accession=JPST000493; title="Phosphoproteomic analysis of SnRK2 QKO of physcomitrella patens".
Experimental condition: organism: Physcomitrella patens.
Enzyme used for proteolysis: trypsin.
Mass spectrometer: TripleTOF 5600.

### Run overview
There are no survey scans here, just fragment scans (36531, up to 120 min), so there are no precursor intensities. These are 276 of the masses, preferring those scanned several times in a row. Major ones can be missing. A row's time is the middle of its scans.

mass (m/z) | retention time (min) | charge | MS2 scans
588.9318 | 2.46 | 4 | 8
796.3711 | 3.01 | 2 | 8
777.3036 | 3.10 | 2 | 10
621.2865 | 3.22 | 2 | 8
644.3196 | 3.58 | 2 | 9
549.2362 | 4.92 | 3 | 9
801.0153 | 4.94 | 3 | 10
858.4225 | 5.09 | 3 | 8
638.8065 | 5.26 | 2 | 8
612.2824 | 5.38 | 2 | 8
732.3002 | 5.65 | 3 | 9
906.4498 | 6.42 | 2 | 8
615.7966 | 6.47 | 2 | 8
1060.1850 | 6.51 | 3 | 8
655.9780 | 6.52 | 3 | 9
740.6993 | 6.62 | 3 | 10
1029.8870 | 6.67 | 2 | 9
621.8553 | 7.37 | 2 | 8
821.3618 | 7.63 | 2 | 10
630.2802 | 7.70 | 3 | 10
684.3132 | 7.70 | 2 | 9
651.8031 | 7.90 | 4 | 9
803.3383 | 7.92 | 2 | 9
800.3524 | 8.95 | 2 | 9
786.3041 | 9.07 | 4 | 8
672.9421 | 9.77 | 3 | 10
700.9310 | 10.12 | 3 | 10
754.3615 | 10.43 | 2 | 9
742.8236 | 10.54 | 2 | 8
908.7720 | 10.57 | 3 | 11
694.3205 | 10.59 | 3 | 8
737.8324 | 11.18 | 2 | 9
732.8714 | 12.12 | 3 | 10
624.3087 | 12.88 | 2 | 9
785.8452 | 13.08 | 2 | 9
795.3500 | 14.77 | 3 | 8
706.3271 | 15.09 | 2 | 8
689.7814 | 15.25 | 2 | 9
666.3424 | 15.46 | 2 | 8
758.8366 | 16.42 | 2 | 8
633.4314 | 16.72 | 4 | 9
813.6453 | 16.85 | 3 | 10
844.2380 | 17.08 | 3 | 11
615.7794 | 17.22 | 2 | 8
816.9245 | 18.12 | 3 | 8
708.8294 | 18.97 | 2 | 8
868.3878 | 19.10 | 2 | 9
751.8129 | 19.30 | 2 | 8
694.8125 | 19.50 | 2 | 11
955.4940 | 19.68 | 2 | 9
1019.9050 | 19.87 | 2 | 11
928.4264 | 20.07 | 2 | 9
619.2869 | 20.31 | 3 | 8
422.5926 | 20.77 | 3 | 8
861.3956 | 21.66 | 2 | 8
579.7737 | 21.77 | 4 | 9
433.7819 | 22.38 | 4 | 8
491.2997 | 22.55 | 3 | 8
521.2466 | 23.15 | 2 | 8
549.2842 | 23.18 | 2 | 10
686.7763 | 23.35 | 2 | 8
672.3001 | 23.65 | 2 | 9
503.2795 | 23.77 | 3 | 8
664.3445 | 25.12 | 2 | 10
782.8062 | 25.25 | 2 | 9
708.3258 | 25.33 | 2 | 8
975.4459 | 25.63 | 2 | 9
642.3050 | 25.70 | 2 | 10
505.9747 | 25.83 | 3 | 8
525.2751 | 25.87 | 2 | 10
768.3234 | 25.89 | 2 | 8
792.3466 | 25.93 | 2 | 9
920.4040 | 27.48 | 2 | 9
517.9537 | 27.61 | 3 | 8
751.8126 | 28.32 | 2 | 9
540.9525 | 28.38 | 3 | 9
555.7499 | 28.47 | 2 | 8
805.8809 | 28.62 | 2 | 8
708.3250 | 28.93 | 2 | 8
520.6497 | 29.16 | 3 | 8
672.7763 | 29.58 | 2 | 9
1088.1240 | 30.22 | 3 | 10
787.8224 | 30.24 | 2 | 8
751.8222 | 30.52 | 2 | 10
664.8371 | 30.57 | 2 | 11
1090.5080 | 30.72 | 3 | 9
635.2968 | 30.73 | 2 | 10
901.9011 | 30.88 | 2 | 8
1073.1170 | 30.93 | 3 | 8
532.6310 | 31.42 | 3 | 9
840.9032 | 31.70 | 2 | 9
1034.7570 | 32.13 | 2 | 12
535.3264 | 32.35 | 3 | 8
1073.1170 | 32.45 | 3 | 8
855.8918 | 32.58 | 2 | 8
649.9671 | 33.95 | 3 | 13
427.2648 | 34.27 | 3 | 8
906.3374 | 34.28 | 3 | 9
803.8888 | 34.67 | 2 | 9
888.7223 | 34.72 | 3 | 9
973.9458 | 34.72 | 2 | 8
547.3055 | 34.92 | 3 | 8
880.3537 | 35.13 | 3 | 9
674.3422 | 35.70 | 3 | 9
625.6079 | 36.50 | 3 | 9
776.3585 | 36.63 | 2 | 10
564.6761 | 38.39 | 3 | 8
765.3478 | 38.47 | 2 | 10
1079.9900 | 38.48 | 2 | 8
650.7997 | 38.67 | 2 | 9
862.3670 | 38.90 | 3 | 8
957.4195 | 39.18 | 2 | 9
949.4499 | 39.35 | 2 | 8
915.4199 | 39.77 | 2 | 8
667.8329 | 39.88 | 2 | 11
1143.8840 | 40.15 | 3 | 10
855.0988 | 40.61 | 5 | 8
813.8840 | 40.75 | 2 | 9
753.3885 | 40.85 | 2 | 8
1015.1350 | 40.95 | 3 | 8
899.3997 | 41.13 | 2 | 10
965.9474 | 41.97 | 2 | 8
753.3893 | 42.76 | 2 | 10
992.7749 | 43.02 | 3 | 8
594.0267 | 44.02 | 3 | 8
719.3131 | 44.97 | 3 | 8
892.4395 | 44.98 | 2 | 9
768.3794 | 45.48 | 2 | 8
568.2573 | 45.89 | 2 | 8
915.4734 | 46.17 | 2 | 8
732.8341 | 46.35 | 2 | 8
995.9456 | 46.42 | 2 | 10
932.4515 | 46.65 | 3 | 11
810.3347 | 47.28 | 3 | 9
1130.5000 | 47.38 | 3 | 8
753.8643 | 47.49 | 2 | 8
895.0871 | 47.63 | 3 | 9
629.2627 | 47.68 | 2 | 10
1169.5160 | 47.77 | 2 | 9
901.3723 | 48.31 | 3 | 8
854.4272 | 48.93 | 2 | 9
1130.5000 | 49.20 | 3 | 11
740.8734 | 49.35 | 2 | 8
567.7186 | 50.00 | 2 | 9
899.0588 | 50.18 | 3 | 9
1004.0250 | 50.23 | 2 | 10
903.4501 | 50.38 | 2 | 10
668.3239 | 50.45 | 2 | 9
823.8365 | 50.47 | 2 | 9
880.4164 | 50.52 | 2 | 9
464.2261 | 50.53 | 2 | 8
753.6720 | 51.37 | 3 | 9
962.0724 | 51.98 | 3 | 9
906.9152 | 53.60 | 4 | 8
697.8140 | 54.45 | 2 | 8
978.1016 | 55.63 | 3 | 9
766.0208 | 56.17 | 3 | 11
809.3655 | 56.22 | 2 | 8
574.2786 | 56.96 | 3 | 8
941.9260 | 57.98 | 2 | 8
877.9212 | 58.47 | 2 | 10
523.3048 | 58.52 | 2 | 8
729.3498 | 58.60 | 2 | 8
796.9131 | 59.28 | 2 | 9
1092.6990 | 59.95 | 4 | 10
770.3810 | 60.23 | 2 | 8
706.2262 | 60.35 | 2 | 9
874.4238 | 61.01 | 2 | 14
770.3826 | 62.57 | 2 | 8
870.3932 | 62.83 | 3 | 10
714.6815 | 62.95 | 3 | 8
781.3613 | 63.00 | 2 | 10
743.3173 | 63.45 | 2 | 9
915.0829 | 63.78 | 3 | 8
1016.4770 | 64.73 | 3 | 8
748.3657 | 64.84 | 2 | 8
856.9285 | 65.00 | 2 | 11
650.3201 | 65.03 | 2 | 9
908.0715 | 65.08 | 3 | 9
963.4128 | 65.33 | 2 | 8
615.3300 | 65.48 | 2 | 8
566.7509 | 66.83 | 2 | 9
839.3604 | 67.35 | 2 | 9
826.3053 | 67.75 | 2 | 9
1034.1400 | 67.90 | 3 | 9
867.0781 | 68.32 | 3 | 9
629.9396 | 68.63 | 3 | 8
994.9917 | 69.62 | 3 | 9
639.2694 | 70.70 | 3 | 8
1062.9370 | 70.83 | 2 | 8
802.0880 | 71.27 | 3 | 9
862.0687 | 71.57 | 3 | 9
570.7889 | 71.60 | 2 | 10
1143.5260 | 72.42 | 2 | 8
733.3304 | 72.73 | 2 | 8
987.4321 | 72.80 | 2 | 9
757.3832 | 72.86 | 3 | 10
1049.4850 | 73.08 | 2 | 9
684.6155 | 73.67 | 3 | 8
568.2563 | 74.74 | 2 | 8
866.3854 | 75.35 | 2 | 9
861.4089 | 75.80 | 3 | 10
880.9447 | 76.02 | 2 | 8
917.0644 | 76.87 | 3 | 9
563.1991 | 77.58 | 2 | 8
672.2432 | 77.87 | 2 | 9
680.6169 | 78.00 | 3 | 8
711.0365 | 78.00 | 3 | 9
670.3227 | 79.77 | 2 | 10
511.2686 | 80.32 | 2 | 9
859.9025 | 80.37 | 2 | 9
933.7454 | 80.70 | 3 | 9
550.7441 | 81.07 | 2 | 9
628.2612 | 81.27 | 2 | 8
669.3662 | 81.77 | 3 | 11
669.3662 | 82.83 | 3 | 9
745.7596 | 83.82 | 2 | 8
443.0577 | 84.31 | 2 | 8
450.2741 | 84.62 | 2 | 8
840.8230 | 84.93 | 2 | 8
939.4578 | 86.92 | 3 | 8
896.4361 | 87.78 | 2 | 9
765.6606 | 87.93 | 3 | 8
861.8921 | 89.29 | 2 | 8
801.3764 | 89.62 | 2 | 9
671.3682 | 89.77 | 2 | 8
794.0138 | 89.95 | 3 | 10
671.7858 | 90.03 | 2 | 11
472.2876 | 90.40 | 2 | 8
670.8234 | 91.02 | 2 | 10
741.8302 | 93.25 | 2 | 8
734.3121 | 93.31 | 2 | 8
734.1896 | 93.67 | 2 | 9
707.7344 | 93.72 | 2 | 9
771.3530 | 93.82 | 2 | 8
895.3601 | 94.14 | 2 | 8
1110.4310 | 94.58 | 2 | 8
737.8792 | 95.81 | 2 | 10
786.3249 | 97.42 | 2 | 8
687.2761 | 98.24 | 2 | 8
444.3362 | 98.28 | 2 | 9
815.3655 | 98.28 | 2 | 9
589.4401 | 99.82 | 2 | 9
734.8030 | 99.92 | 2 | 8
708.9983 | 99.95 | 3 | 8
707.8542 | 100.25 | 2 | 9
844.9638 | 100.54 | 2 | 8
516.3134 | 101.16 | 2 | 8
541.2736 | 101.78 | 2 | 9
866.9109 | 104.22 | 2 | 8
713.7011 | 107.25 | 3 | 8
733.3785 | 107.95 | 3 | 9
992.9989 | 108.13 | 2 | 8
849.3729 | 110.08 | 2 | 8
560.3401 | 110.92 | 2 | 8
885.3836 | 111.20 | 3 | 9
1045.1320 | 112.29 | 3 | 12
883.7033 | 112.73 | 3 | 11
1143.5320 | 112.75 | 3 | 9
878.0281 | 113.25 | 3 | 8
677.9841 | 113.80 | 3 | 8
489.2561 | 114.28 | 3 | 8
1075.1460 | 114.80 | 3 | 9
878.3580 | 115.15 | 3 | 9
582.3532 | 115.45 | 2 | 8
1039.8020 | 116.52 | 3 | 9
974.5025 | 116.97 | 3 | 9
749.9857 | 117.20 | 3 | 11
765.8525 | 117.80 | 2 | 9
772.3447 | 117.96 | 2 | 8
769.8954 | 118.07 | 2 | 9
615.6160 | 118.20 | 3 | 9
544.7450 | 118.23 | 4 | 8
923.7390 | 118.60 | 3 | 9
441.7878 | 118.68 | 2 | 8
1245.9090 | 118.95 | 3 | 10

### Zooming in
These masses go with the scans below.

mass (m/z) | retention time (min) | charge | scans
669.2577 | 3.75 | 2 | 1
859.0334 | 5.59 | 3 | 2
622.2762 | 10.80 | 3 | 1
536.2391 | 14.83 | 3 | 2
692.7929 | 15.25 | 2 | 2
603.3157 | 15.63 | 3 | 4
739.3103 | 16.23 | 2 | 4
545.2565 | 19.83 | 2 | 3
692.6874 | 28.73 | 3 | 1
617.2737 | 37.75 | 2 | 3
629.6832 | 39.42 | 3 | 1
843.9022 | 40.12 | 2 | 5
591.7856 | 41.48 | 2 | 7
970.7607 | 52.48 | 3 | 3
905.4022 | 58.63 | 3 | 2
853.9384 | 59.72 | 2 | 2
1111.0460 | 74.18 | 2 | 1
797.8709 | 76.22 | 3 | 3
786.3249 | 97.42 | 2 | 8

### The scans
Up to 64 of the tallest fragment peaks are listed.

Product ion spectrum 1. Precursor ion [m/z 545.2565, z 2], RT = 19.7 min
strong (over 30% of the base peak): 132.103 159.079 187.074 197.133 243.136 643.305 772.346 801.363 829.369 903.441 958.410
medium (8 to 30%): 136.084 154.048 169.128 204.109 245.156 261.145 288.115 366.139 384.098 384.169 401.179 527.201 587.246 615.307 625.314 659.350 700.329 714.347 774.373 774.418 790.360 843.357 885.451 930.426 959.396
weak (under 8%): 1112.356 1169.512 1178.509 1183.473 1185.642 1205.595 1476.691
Fragment matches: y1 = 132.103, y2 = 261.145, y7 = 903.441, b2 = 187.074, b5 = 587.246, b6 = 700.329, b7 = 829.369, b8 = 958.410, y2-H2O = 243.136, a2 = 159.079, a3 = 288.115, int. EDR = 401.179
ID: DAEDRLEEL
Assignment confidence: 98%

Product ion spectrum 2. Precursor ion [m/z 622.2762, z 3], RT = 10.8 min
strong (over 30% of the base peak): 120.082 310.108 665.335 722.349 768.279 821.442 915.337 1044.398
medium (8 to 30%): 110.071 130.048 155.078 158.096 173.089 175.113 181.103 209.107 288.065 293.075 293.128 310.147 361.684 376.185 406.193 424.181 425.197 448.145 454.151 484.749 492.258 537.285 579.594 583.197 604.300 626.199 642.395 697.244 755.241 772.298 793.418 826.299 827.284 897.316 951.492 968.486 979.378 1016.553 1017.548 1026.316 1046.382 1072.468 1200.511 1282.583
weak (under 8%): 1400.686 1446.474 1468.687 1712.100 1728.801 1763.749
Fragment matches: y2 = 583.197, y4 = 755.241, y6 = 897.316, y7 = 1044.398, b2 = 209.107, b3 = 310.147, b5 = 537.285, b6 = 665.335, b7 = 722.349, b7++ = 361.684, b8 = 821.442, b9 = 968.486, b9++ = 484.749, imm. H = 110.071, imm. F = 120.082
ID: HATNLQGVFAAGDC(gsh)R
Assignment confidence: 90%

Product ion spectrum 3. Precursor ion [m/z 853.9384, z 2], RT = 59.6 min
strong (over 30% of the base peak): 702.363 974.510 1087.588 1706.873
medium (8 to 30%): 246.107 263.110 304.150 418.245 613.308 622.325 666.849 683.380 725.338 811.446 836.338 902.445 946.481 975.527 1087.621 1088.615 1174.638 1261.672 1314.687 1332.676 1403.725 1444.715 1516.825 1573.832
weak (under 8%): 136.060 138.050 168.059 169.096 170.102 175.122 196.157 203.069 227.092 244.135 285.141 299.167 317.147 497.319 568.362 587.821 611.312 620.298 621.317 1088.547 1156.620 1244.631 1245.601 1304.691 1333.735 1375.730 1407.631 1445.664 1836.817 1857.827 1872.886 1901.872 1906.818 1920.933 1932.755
Fragment matches: y3 = 304.150, y7 = 620.298, b4 = 497.319, b5 = 568.362, b6 = 683.380, b7 = 811.446, b8 = 974.510, b9 = 1087.588, b10 = 1174.638, b10++ = 587.821, b11 = 1261.672, b12 = 1332.676, b12++ = 666.849, b13 = 1403.725, b13++ = 702.363, b14 = 1516.825, b15 = 1573.832, b10-H2O = 1156.620, b11-NH3 = 1244.631, b11-H2O++ = 622.325, b12-H2O = 1314.687, a12 = 1304.691, a13 = 1375.730, precursor = 1706.873, int. SSA = 246.107, int. SSAA = 317.147
ID: RVQLADQYLSSAALGD
Assignment confidence: 99%

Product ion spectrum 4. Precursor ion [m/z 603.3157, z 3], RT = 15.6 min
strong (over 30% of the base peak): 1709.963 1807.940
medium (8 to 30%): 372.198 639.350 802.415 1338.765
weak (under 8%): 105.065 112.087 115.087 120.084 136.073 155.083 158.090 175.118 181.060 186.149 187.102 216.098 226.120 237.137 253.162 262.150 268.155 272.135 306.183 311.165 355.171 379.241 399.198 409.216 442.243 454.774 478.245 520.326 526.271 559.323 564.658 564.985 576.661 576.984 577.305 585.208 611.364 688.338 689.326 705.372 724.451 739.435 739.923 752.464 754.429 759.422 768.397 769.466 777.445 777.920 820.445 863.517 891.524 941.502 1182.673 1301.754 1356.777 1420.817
Fragment matches: y1 = 175.118, y2 = 262.150, y3 = 409.216, b2 = 216.098, b3 = 372.198, b5 = 526.271, b6 = 639.350, b8++ = 454.774, y1-NH3 = 158.090, y4-H3PO4 = 478.245, y5-H3PO4 = 577.305, y6-H3PO4 = 705.372, y7-H3PO4 = 802.415, y12-H3PO4 = 1338.765, b3-NH3 = 355.171, b4-H2O++ = 226.120, b8-NH3 = 891.524, b12-H3PO4 = 1301.754, a6 = 611.364, imm. R-NH3 = 112.087
ID: SQRPGILRPQVS(ph)FSR
Assignment confidence: 99%

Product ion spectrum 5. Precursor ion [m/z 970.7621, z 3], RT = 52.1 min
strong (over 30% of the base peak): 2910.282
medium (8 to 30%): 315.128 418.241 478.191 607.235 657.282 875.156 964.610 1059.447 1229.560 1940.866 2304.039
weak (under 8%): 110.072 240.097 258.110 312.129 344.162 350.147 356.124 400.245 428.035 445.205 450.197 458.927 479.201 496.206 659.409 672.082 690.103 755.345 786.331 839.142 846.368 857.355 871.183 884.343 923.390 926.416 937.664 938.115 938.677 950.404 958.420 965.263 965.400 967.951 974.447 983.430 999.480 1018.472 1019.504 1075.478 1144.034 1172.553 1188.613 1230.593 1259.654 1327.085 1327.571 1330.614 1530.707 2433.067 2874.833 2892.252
Fragment matches: y7 = 659.409, y12 = 1188.613, y13 = 1259.654, b3 = 312.129, b9 = 884.343, b10 = 983.430, y16-H3PO4 = 1530.707, b5-H2O = 479.201, b10-H2O = 965.400, precursor-H3PO4+++ = 938.115, precursor = 2910.282, imm. H = 110.072
ID: HSSANGNSEVNGKSS(ph)DAEEEAAAIASAVK
Assignment confidence: 50%
Runners-up: HSSANGNSEVNGKS(ph)SDAEEEAAAIASAVK, 40%

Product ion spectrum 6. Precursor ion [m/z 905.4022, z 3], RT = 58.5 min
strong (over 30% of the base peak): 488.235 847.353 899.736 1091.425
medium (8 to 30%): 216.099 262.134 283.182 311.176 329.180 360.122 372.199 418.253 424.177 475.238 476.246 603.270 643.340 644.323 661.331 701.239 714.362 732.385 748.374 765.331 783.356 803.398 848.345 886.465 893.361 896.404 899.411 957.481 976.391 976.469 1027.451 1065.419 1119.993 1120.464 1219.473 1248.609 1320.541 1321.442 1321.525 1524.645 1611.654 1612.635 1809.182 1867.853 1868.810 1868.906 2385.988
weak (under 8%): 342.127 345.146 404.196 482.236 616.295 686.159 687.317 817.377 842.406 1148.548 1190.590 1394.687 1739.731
Fragment matches: y4 = 488.235, y5 = 603.270, y7 = 847.353, y7++ = 424.177, y8 = 976.391, y9 = 1091.425, y10 = 1219.473, y11 = 1320.541, y13 = 1524.645, y14 = 1611.654, y16 = 1739.731, y20++ = 1027.451, y23++ = 1119.993, y24 = 2385.988, b2 = 216.099, b3 = 329.180, b4 = 476.246, b7 = 661.331, b9 = 803.398, b14 = 1190.590, b16 = 1394.687, b20 = 1867.853, y7-CH4SO = 783.356, b3-H2O = 311.176, b8-H2O = 714.362, b11-H2O = 957.481, precursor-H2O+++ = 899.411, precursor-NH3+++ = 899.736, int. PM(ox)D = 360.122
ID: NTIFGGAAATAGASGFTQDEPM(ox)DPEDK
Assignment confidence: 99%

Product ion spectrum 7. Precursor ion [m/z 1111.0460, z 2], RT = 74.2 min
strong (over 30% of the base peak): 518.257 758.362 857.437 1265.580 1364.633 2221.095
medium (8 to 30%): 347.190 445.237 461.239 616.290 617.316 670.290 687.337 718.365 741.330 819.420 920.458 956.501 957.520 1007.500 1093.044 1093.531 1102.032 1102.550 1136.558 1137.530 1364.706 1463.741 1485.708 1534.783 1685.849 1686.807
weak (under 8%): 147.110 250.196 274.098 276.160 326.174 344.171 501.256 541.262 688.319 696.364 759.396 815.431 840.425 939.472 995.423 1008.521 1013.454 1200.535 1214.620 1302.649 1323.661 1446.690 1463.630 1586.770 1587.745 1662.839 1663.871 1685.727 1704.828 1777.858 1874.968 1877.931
Fragment matches: y2 = 276.160, y3 = 347.190, y4 = 461.239, y5 = 518.257, y6 = 617.316, y7 = 718.365, y8 = 819.420, y9 = 920.458, y10 = 1007.500, y11 = 1136.558, y12 = 1265.580, y13 = 1364.633, y14 = 1463.741, y15 = 1534.783, y17 = 1662.839, y19 = 1877.931, y19++ = 939.472, b4 = 445.237, b6 = 616.290, b7 = 687.337, b8 = 758.362, b9 = 857.437, b10 = 956.501, y14-NH3 = 1446.690, b3-H2O = 326.174, b5-H2O = 541.262, b8-NH3 = 741.330, b9-NH3 = 840.425, b15-H2O = 1485.708, b16-H2O = 1586.770, b16-NH3 = 1587.745, b17-H2O = 1685.849, b17-NH3 = 1686.807, precursor-H2O++ = 1102.032, precursor-NH3++ = 1102.550, precursor = 2221.095
ID: (ac)-TSITNGAAVVEESTTTVGNAEK
Assignment confidence: 99%

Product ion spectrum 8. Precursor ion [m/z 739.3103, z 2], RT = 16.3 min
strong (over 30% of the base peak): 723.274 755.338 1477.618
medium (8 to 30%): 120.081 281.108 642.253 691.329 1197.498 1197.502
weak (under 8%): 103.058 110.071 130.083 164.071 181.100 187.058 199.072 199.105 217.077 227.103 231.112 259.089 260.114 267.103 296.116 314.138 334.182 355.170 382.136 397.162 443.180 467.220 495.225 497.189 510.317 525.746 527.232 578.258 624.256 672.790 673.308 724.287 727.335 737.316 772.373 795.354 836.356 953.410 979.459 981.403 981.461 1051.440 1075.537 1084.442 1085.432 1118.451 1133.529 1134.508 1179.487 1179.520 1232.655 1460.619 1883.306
Fragment matches: y2 = 281.108, y4 = 497.189, y6 = 723.274, y7 = 836.356, b4 = 527.232, b5 = 642.253, b6 = 755.338, b10 = 1197.502, b11++ = 672.790, b5-CH4SO = 578.258, b5-H2O = 624.256, b6-H2O = 737.316, b10-H2O = 1179.487, precursor = 1477.618, int. PE-CO = 199.105, int. PE = 227.103, int. HED = 382.136, imm. H = 110.071, imm. F = 120.081
ID: LM(ox)HEDIPESEFD
Assignment confidence: 95%

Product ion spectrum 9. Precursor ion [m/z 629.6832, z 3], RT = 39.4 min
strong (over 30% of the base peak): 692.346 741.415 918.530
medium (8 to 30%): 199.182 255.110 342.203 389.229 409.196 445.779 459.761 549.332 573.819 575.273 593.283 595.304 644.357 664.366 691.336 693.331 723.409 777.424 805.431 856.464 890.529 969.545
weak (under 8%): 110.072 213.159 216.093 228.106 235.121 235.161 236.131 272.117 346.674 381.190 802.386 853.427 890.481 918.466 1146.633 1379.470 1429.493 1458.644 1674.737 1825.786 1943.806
Fragment matches: y6 = 644.357, y7 = 741.415, b3 = 409.196, b5 = 593.283, b6 = 692.346, b6++ = 346.674, b7 = 805.431, b8 = 918.530, b8++ = 459.761, b10 = 1146.633, b10++ = 573.819, y7-H2O = 723.409, b2-NH3 = 255.110, b5-H2O = 575.273, int. VI = 213.159, int. HP = 235.121, int. LID = 342.203, imm. H = 110.072
ID: DRHPSVILIDPPASIEK
Assignment confidence: 90%

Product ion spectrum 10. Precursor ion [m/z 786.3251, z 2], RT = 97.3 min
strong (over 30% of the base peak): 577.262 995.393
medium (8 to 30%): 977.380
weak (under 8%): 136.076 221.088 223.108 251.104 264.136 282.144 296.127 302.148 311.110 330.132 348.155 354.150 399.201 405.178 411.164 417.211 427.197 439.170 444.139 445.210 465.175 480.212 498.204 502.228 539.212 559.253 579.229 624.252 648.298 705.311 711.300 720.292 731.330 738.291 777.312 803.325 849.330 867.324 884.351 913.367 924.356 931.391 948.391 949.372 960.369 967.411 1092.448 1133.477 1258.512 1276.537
Fragment matches: y3 = 296.127, y5 = 480.212, y6 = 577.262, y7 = 648.298, y8 = 705.311, y11 = 948.391, y14 = 1133.477, b2 = 311.110, b3 = 439.170, b6 = 624.252, b8 = 738.291, b9 = 867.324, b10 = 924.356, b11 = 995.393, b12 = 1092.448, b14 = 1276.537, y6-H2O = 559.253, b9-H2O = 849.330, b11-CH4SO = 931.391, b11-H2O = 977.380, b14-H2O = 1258.512, a3 = 411.164, precursor-H2O++ = 777.312, int. SY-CO = 223.108, int. SY = 251.104, int. PPS-H2O = 264.136, int. PPS = 282.144, int. PSY = 348.155, int. PSYG = 405.178, int. PPSY = 445.210, imm. Y = 136.076
ID: M(ox)YQGGAGGEGAPPSYGG
Assignment confidence: 99%

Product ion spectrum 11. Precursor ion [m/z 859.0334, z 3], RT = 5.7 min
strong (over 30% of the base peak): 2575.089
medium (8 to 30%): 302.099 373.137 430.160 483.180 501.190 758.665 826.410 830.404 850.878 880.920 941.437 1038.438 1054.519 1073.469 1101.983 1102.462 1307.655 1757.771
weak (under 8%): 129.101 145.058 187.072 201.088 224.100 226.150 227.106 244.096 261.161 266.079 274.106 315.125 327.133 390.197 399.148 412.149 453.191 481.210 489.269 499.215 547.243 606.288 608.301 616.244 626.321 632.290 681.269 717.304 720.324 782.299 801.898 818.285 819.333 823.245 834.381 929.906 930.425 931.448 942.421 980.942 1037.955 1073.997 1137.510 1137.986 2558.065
Fragment matches: y2 = 261.161, y3 = 390.197, y4 = 489.269, y5 = 626.321, y7 = 826.410, y8 = 941.437, y9 = 1054.519, y12 = 1307.655, y15++ = 850.878, y16 = 1757.771, y17++ = 929.906, y19++ = 1037.955, y20++ = 1073.469, y21++ = 1101.983, y22++ = 1137.510, y22+++ = 758.665, b3 = 302.099, b4 = 373.137, b5 = 430.160, b6 = 501.190, y1-H2O = 129.101, y15-H3PO4++ = 801.898, y16-H3PO4++ = 830.404, y17-H3PO4++ = 880.920, y18-H3PO4++ = 931.448, b5-H2O = 412.149, b6-H2O = 483.180, a2 = 145.058, a3 = 274.106, precursor = 2575.089, int. GE = 187.072, int. EA = 201.088, int. EN = 244.096
ID: DGEAGADTTGPES(ph)PGVIDAEHVENK
Assignment confidence: 99%

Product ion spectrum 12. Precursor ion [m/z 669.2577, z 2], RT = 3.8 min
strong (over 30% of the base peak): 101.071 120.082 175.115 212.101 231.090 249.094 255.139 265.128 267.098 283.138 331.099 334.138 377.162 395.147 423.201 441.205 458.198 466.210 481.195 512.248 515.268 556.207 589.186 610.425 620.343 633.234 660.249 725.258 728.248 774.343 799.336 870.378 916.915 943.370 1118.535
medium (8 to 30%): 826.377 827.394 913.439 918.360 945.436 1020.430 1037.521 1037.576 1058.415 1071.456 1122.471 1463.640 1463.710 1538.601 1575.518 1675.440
Fragment matches: y2 = 267.098, y4 = 466.210, y7 = 799.336, y8 = 870.378, b8 = 725.258, b10 = 943.370, y2-H2O = 249.094, b3-H3PO4 = 212.101, b4-H3PO4 = 283.138, b7-H3PO4 = 512.248, b9-H3PO4 = 774.343, precursor-H2O++ = 660.249, imm. Q = 101.071, imm. F = 120.082
ID: AAS(ph)ASAADFAQM(ox)T
Assignment confidence: 85%
Runners-up: AASAS(ph)AADFAQM(ox)T, 10%

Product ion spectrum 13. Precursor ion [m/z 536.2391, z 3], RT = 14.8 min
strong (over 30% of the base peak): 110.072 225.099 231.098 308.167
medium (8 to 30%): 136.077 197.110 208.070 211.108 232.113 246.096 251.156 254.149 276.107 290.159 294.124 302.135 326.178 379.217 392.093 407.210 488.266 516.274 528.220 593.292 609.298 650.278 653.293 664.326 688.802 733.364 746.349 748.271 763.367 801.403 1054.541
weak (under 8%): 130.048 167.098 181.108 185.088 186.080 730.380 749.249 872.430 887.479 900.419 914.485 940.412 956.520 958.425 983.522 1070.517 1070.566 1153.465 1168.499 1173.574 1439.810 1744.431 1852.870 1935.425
Fragment matches: y2 = 231.098, y3 = 302.135, y6 = 609.298, y7 = 746.349, b2 = 225.099, b3 = 392.093, b7 = 748.271, b10++ = 528.220, b11 = 1168.499, b12++ = 653.293, b13++ = 688.802, b3-H3PO4 = 294.124, b4-H3PO4 = 407.210, b7-H3PO4 = 650.278, b8-H3PO4 = 763.367, b9-H3PO4 = 900.419, b11-H3PO4 = 1070.517, imm. H = 110.072
ID: SHS(ph)IAGDLHGIHAPD
Assignment confidence: 99%

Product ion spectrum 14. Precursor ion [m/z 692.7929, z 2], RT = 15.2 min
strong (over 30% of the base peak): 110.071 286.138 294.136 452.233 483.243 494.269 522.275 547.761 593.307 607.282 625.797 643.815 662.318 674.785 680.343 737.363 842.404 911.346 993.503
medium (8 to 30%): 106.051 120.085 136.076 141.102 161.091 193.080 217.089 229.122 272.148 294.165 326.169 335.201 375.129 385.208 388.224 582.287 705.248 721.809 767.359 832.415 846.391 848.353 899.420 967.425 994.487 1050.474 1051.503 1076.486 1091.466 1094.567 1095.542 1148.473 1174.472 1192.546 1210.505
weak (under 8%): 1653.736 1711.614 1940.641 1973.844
Fragment matches: y1 = 106.051, y2 = 193.080, y3 = 294.136, y6 = 705.248, b2 = 229.122, b3 = 286.138, b4 = 385.208, b5 = 522.275, b6 = 593.307, b7 = 680.343, b10 = 1091.466, y6-H3PO4 = 607.282, b7-H2O = 662.318, b10-H3PO4 = 993.503, b11-H2O = 1174.472, b11-H3PO4++ = 547.761, precursor-H3PO4++ = 643.815, imm. H = 110.071
ID: DLGVHASPS(ph)FTSS
Assignment confidence: 95%

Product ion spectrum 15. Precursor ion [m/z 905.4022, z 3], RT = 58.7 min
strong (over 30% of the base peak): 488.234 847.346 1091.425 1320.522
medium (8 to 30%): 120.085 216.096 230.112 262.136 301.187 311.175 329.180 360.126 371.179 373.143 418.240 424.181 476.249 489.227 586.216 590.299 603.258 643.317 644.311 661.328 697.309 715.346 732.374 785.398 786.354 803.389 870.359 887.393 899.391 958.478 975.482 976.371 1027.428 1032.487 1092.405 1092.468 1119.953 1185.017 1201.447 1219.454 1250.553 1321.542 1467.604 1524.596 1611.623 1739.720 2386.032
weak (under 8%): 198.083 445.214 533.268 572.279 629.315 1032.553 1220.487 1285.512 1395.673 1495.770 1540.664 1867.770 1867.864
Same precursor as scan 6 and at about the same time. Recurring here: scan 6's y7++, y9, y10, y11, y14, y16, y20++ and y24.
Fragment matches: y2 = 262.136, y4 = 488.234, y5 = 603.258, y7 = 847.346, y7++ = 424.181, y9 = 1091.425, y10 = 1219.454, y11 = 1320.522, y12 = 1467.604, y13 = 1524.596, y14 = 1611.623, y16 = 1739.720, y16++ = 870.359, y20++ = 1027.428, y24 = 2386.032, b2 = 216.096, b3 = 329.180, b4 = 476.249, b5 = 533.268, b6 = 590.299, b7 = 661.328, b8 = 732.374, b9 = 803.389, b11 = 975.482, b20 = 1867.864, y10-H2O = 1201.447, y24-NH3++ = 1185.017, b2-H2O = 198.083, b3-H2O = 311.175, b6-H2O = 572.279, b7-H2O = 643.317, b7-NH3 = 644.311, b8-NH3 = 715.346, b9-H2O = 785.398, b11-NH3 = 958.478, a3 = 301.187, precursor-H2O+++ = 899.391, int. TQ = 230.112, int. PM(ox)DPE = 586.216
ID: NTIFGGAAATAGASGFTQDEPM(ox)DPEDK
Assignment confidence: 99%

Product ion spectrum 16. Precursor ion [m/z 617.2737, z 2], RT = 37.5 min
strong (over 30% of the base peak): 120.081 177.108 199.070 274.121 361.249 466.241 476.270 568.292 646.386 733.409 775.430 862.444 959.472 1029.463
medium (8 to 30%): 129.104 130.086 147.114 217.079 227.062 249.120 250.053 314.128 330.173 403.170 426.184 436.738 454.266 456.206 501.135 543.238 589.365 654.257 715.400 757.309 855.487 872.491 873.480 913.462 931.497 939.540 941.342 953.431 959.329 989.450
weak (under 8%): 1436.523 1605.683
Fragment matches: y1 = 147.114, y3 = 361.249, y4 = 476.270, y5 = 589.365, y6 = 646.386, y7 = 733.409, y8 = 862.444, y9 = 1029.463, b4 = 501.135, y1-H2O = 129.104, y1-NH3 = 130.086, y7-H2O = 715.400, y9-H3PO4 = 931.497, y9-H3PO4++ = 466.241, b3-H3PO4 = 274.121, b4-H3PO4 = 403.170, b10-H3PO4 = 989.450, precursor-H3PO4++ = 568.292, imm. F = 120.081
ID: GFS(ph)ESGIDTLK
Assignment confidence: 98%

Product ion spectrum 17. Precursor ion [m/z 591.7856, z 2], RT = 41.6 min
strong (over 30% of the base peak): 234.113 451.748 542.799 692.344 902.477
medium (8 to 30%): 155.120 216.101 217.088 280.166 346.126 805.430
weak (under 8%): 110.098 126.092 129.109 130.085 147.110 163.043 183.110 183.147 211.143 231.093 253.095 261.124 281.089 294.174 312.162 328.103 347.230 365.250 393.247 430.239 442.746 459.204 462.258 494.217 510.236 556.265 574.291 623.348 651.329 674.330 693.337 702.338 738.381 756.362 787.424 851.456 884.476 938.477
Fragment matches: y1 = 147.110, y3 = 347.230, y4 = 462.258, y6 = 692.344, y7 = 805.430, y8 = 902.477, y8++ = 451.748, b2 = 281.089, y1-NH3 = 130.085, y6-H2O = 674.330, y7-H2O = 787.424, y8-H2O = 884.476, y8-H2O++ = 442.746, b2-H3PO4 = 183.110, b3-H3PO4 = 280.166, b4-H3PO4 = 393.247, b6-H3PO4 = 623.348, b7-H3PO4 = 738.381, b8-H3PO4 = 851.456, b9-H3PO4 = 938.477, a2 = 253.095, precursor-H3PO4++ = 542.799, int. LP = 211.143, int. TED = 346.126, int. LTED = 459.204, int. PLTED = 556.265
ID: S(ph)LPLTEDLSK
Assignment confidence: 99%

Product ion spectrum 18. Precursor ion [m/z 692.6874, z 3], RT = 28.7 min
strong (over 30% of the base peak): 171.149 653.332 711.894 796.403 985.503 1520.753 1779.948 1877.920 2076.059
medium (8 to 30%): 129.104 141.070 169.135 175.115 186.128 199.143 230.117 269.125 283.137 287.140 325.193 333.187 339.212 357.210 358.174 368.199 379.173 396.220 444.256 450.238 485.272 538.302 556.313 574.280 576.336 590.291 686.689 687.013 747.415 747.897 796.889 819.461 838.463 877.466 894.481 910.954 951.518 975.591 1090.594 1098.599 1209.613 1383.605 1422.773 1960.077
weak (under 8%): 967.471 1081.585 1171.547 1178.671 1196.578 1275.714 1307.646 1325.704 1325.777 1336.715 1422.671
Fragment matches: y11 = 1196.578, y14 = 1520.753, y15++ = 796.403, y17++ = 910.954, y18 = 1877.920, b2 = 199.143, b4 = 357.210, b5 = 485.272, b6 = 556.313, y10-H3PO4 = 985.503, y11-H3PO4 = 1098.599, y13-H3PO4 = 1325.704, y14-H3PO4 = 1422.773, y14-H3PO4++ = 711.894, y15-H3PO4++ = 747.415, y18-H3PO4 = 1779.948, b6-H2O = 538.302, a2 = 171.149, precursor-H2O+++ = 686.689, precursor-NH3+++ = 687.013, precursor = 2076.059, int. GTQA = 358.174
ID: VVGTQAPVQLGS(ph)LRAADGKE
Assignment confidence: 90%

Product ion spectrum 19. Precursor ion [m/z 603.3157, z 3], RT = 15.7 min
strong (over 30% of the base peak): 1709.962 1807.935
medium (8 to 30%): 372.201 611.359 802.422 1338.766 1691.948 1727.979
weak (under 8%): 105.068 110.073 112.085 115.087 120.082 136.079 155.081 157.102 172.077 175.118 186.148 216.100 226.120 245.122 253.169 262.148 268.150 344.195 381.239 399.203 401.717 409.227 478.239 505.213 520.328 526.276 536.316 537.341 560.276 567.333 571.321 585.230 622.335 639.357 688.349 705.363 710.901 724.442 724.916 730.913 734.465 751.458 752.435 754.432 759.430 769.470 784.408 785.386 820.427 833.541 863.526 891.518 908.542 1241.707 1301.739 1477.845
The same precursor as scan 4 and at about the same time. Shared peaks include that scan's b2, b3, b5, b6, y1, y2 and y3.
Fragment matches: y1 = 175.118, y2 = 262.148, y3 = 409.227, b2 = 216.100, b3 = 372.201, b5 = 526.276, b6 = 639.357, b7 = 752.435, b8 = 908.542, b10++ = 567.333, y2-NH3 = 245.122, y4-H3PO4 = 478.239, y6-H3PO4 = 705.363, y7-H3PO4 = 802.422, y7-H3PO4++ = 401.717, y9-H3PO4++ = 536.316, y11-H3PO4 = 1241.707, y12-H3PO4 = 1338.766, b6-NH3 = 622.335, b8-NH3 = 891.518, b12-H3PO4 = 1301.739, b13-H3PO4++ = 724.916, precursor = 1807.935, imm. F = 120.082
ID: SQRPGILRPQVS(ph)FSR
Assignment confidence: 99%

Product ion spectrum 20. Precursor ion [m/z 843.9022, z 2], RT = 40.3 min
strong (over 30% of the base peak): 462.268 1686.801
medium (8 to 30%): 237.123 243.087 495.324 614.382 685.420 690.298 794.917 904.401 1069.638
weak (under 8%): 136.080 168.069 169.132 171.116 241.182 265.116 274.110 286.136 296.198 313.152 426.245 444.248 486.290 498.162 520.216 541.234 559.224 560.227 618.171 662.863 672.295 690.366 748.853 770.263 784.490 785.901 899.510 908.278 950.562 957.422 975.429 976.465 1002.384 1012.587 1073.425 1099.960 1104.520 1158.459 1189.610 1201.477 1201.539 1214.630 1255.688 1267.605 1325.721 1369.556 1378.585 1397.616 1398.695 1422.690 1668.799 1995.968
Fragment matches: y5 = 486.290, y6 = 614.382, y7 = 685.420, y8 = 784.490, y9 = 899.510, y10 = 1012.587, y11 = 1069.638, y13 = 1255.688, y14 = 1422.690, b2 = 265.116, b5 = 618.171, b9 = 1002.384, b10 = 1073.425, b13 = 1397.616, b14++ = 748.853, y14-H3PO4++ = 662.863, b7-H3PO4 = 690.298, b7-H2O = 770.263, b9-H3PO4 = 904.401, b10-H3PO4 = 975.429, a2 = 237.123, precursor-H3PO4++ = 794.917, precursor = 1686.801, int. PVV = 296.198
ID: TYS(ph)GEGLDVAKPVVAT
Assignment confidence: 99%

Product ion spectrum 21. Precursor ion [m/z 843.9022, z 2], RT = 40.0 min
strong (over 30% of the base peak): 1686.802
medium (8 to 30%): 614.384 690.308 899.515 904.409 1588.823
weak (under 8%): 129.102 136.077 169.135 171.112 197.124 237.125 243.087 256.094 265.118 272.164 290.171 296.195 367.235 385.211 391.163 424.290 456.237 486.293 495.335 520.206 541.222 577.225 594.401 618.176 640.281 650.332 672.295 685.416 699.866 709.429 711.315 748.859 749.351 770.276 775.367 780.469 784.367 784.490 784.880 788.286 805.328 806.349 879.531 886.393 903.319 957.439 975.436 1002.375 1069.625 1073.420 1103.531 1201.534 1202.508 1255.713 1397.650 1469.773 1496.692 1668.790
The same precursor as scan 20 and at about the same time. Shared peaks include scan 20's b14++, y5, y6, y7, y8, y9, y11 and y13.
Fragment matches: y3 = 290.171, y5 = 486.293, y6 = 614.384, y7 = 685.416, y8 = 784.490, y9 = 899.515, y11 = 1069.625, y13 = 1255.713, b2 = 265.118, b5 = 618.176, b7 = 788.286, b8 = 903.319, b9 = 1002.375, b10 = 1073.420, b11 = 1201.534, b13 = 1397.650, b14 = 1496.692, b14++ = 748.859, b15++ = 784.367, y3-H2O = 272.164, y15-NH3++ = 784.880, b4-H3PO4 = 391.163, b5-H3PO4 = 520.206, b6-H3PO4 = 577.225, b7-H3PO4 = 690.308, b7-H2O = 770.276, b8-H3PO4 = 805.328, b9-H3PO4 = 904.409, b10-H3PO4 = 975.436, b11-H3PO4 = 1103.531, b13-H3PO4++ = 650.332, b14-H3PO4++ = 699.866, b15-H3PO4 = 1469.773, b15-H2O++ = 775.367, a2 = 237.125, precursor = 1686.802, int. GL = 171.112, int. PVV = 296.195, int. PVVA = 367.235, int. GLDV = 385.211, int. KPVV = 424.290, imm. Y = 136.077
ID: TYS(ph)GEGLDVAKPVVAT
Assignment confidence: 95%
Runners-up: T(ph)YSGEGLDVAKPVVAT, 5%

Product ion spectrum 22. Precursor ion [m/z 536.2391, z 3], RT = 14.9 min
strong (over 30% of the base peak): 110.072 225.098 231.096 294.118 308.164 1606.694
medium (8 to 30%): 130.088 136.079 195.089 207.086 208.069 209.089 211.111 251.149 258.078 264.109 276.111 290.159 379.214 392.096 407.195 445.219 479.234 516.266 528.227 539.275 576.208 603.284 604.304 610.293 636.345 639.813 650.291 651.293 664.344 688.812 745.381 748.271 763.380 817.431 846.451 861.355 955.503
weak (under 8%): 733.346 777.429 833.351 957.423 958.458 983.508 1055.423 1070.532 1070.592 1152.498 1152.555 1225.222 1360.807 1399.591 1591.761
Same precursor as scan 13 and at about the same time. Recurring here: scan 13's b2, b3, b7, b10++, b13++ and y2.
Fragment matches: y2 = 231.096, b2 = 225.098, b3 = 392.096, b5 = 576.208, b7 = 748.271, b8 = 861.355, b10 = 1055.423, b10++ = 528.227, b13++ = 688.812, b2-H2O = 207.086, b3-H3PO4 = 294.118, b7-H3PO4 = 650.291, b8-H3PO4 = 763.380, b10-H3PO4++ = 479.234, b11-H3PO4 = 1070.532, b12-H3PO4++ = 604.304, b13-H3PO4++ = 639.813, a8 = 833.351, precursor = 1606.694, int. HG = 195.089, int. LH = 251.149, imm. H = 110.072
ID: SHS(ph)IAGDLHGIHAPD
Assignment confidence: 98%

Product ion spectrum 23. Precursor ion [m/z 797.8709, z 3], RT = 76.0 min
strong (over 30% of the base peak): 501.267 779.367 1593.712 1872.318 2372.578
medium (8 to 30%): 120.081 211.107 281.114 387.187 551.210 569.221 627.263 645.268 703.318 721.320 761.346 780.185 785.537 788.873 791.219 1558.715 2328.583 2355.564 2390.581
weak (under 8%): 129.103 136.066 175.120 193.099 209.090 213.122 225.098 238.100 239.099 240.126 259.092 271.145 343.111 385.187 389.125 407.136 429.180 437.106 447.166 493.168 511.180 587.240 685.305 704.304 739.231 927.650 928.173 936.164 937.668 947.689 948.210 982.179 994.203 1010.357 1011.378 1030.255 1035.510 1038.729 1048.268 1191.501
Fragment matches: -
ID: unidentified

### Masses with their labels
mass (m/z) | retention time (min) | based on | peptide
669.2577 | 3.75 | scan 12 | AAS(ph)ASAADFAQM(ox)T (site uncertain)
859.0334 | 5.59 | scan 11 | DGEAGADTTGPES(ph)PGVIDAEHVENK
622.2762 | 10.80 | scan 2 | HATNLQGVFAAGDC(gsh)R
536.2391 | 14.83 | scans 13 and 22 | SHS(ph)IAGDLHGIHAPD
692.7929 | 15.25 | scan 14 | DLGVHASPS(ph)FTSS
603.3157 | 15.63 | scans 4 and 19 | SQRPGILRPQVS(ph)FSR
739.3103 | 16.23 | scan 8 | LM(ox)HEDIPESEFD
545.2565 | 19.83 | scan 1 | DAEDRLEEL
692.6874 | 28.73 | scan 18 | VVGTQAPVQLGS(ph)LRAADGKE
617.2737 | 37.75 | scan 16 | GFS(ph)ESGIDTLK
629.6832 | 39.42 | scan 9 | DRHPSVILIDPPASIEK
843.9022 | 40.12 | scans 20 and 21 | TYS(ph)GEGLDVAKPVVAT
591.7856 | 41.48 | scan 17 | S(ph)LPLTEDLSK
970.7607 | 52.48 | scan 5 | HSSANGNSEVNGKSS(ph)DAEEEAAAIASAVK (site uncertain)
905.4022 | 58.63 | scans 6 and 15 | NTIFGGAAATAGASGFTQDEPM(ox)DPEDK
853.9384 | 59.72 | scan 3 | RVQLADQYLSSAALGD
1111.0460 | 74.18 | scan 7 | (ac)-TSITNGAAVVEESTTTVGNAEK
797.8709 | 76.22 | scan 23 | unknown
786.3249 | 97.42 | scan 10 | M(ox)YQGGAGGEGAPPSYGG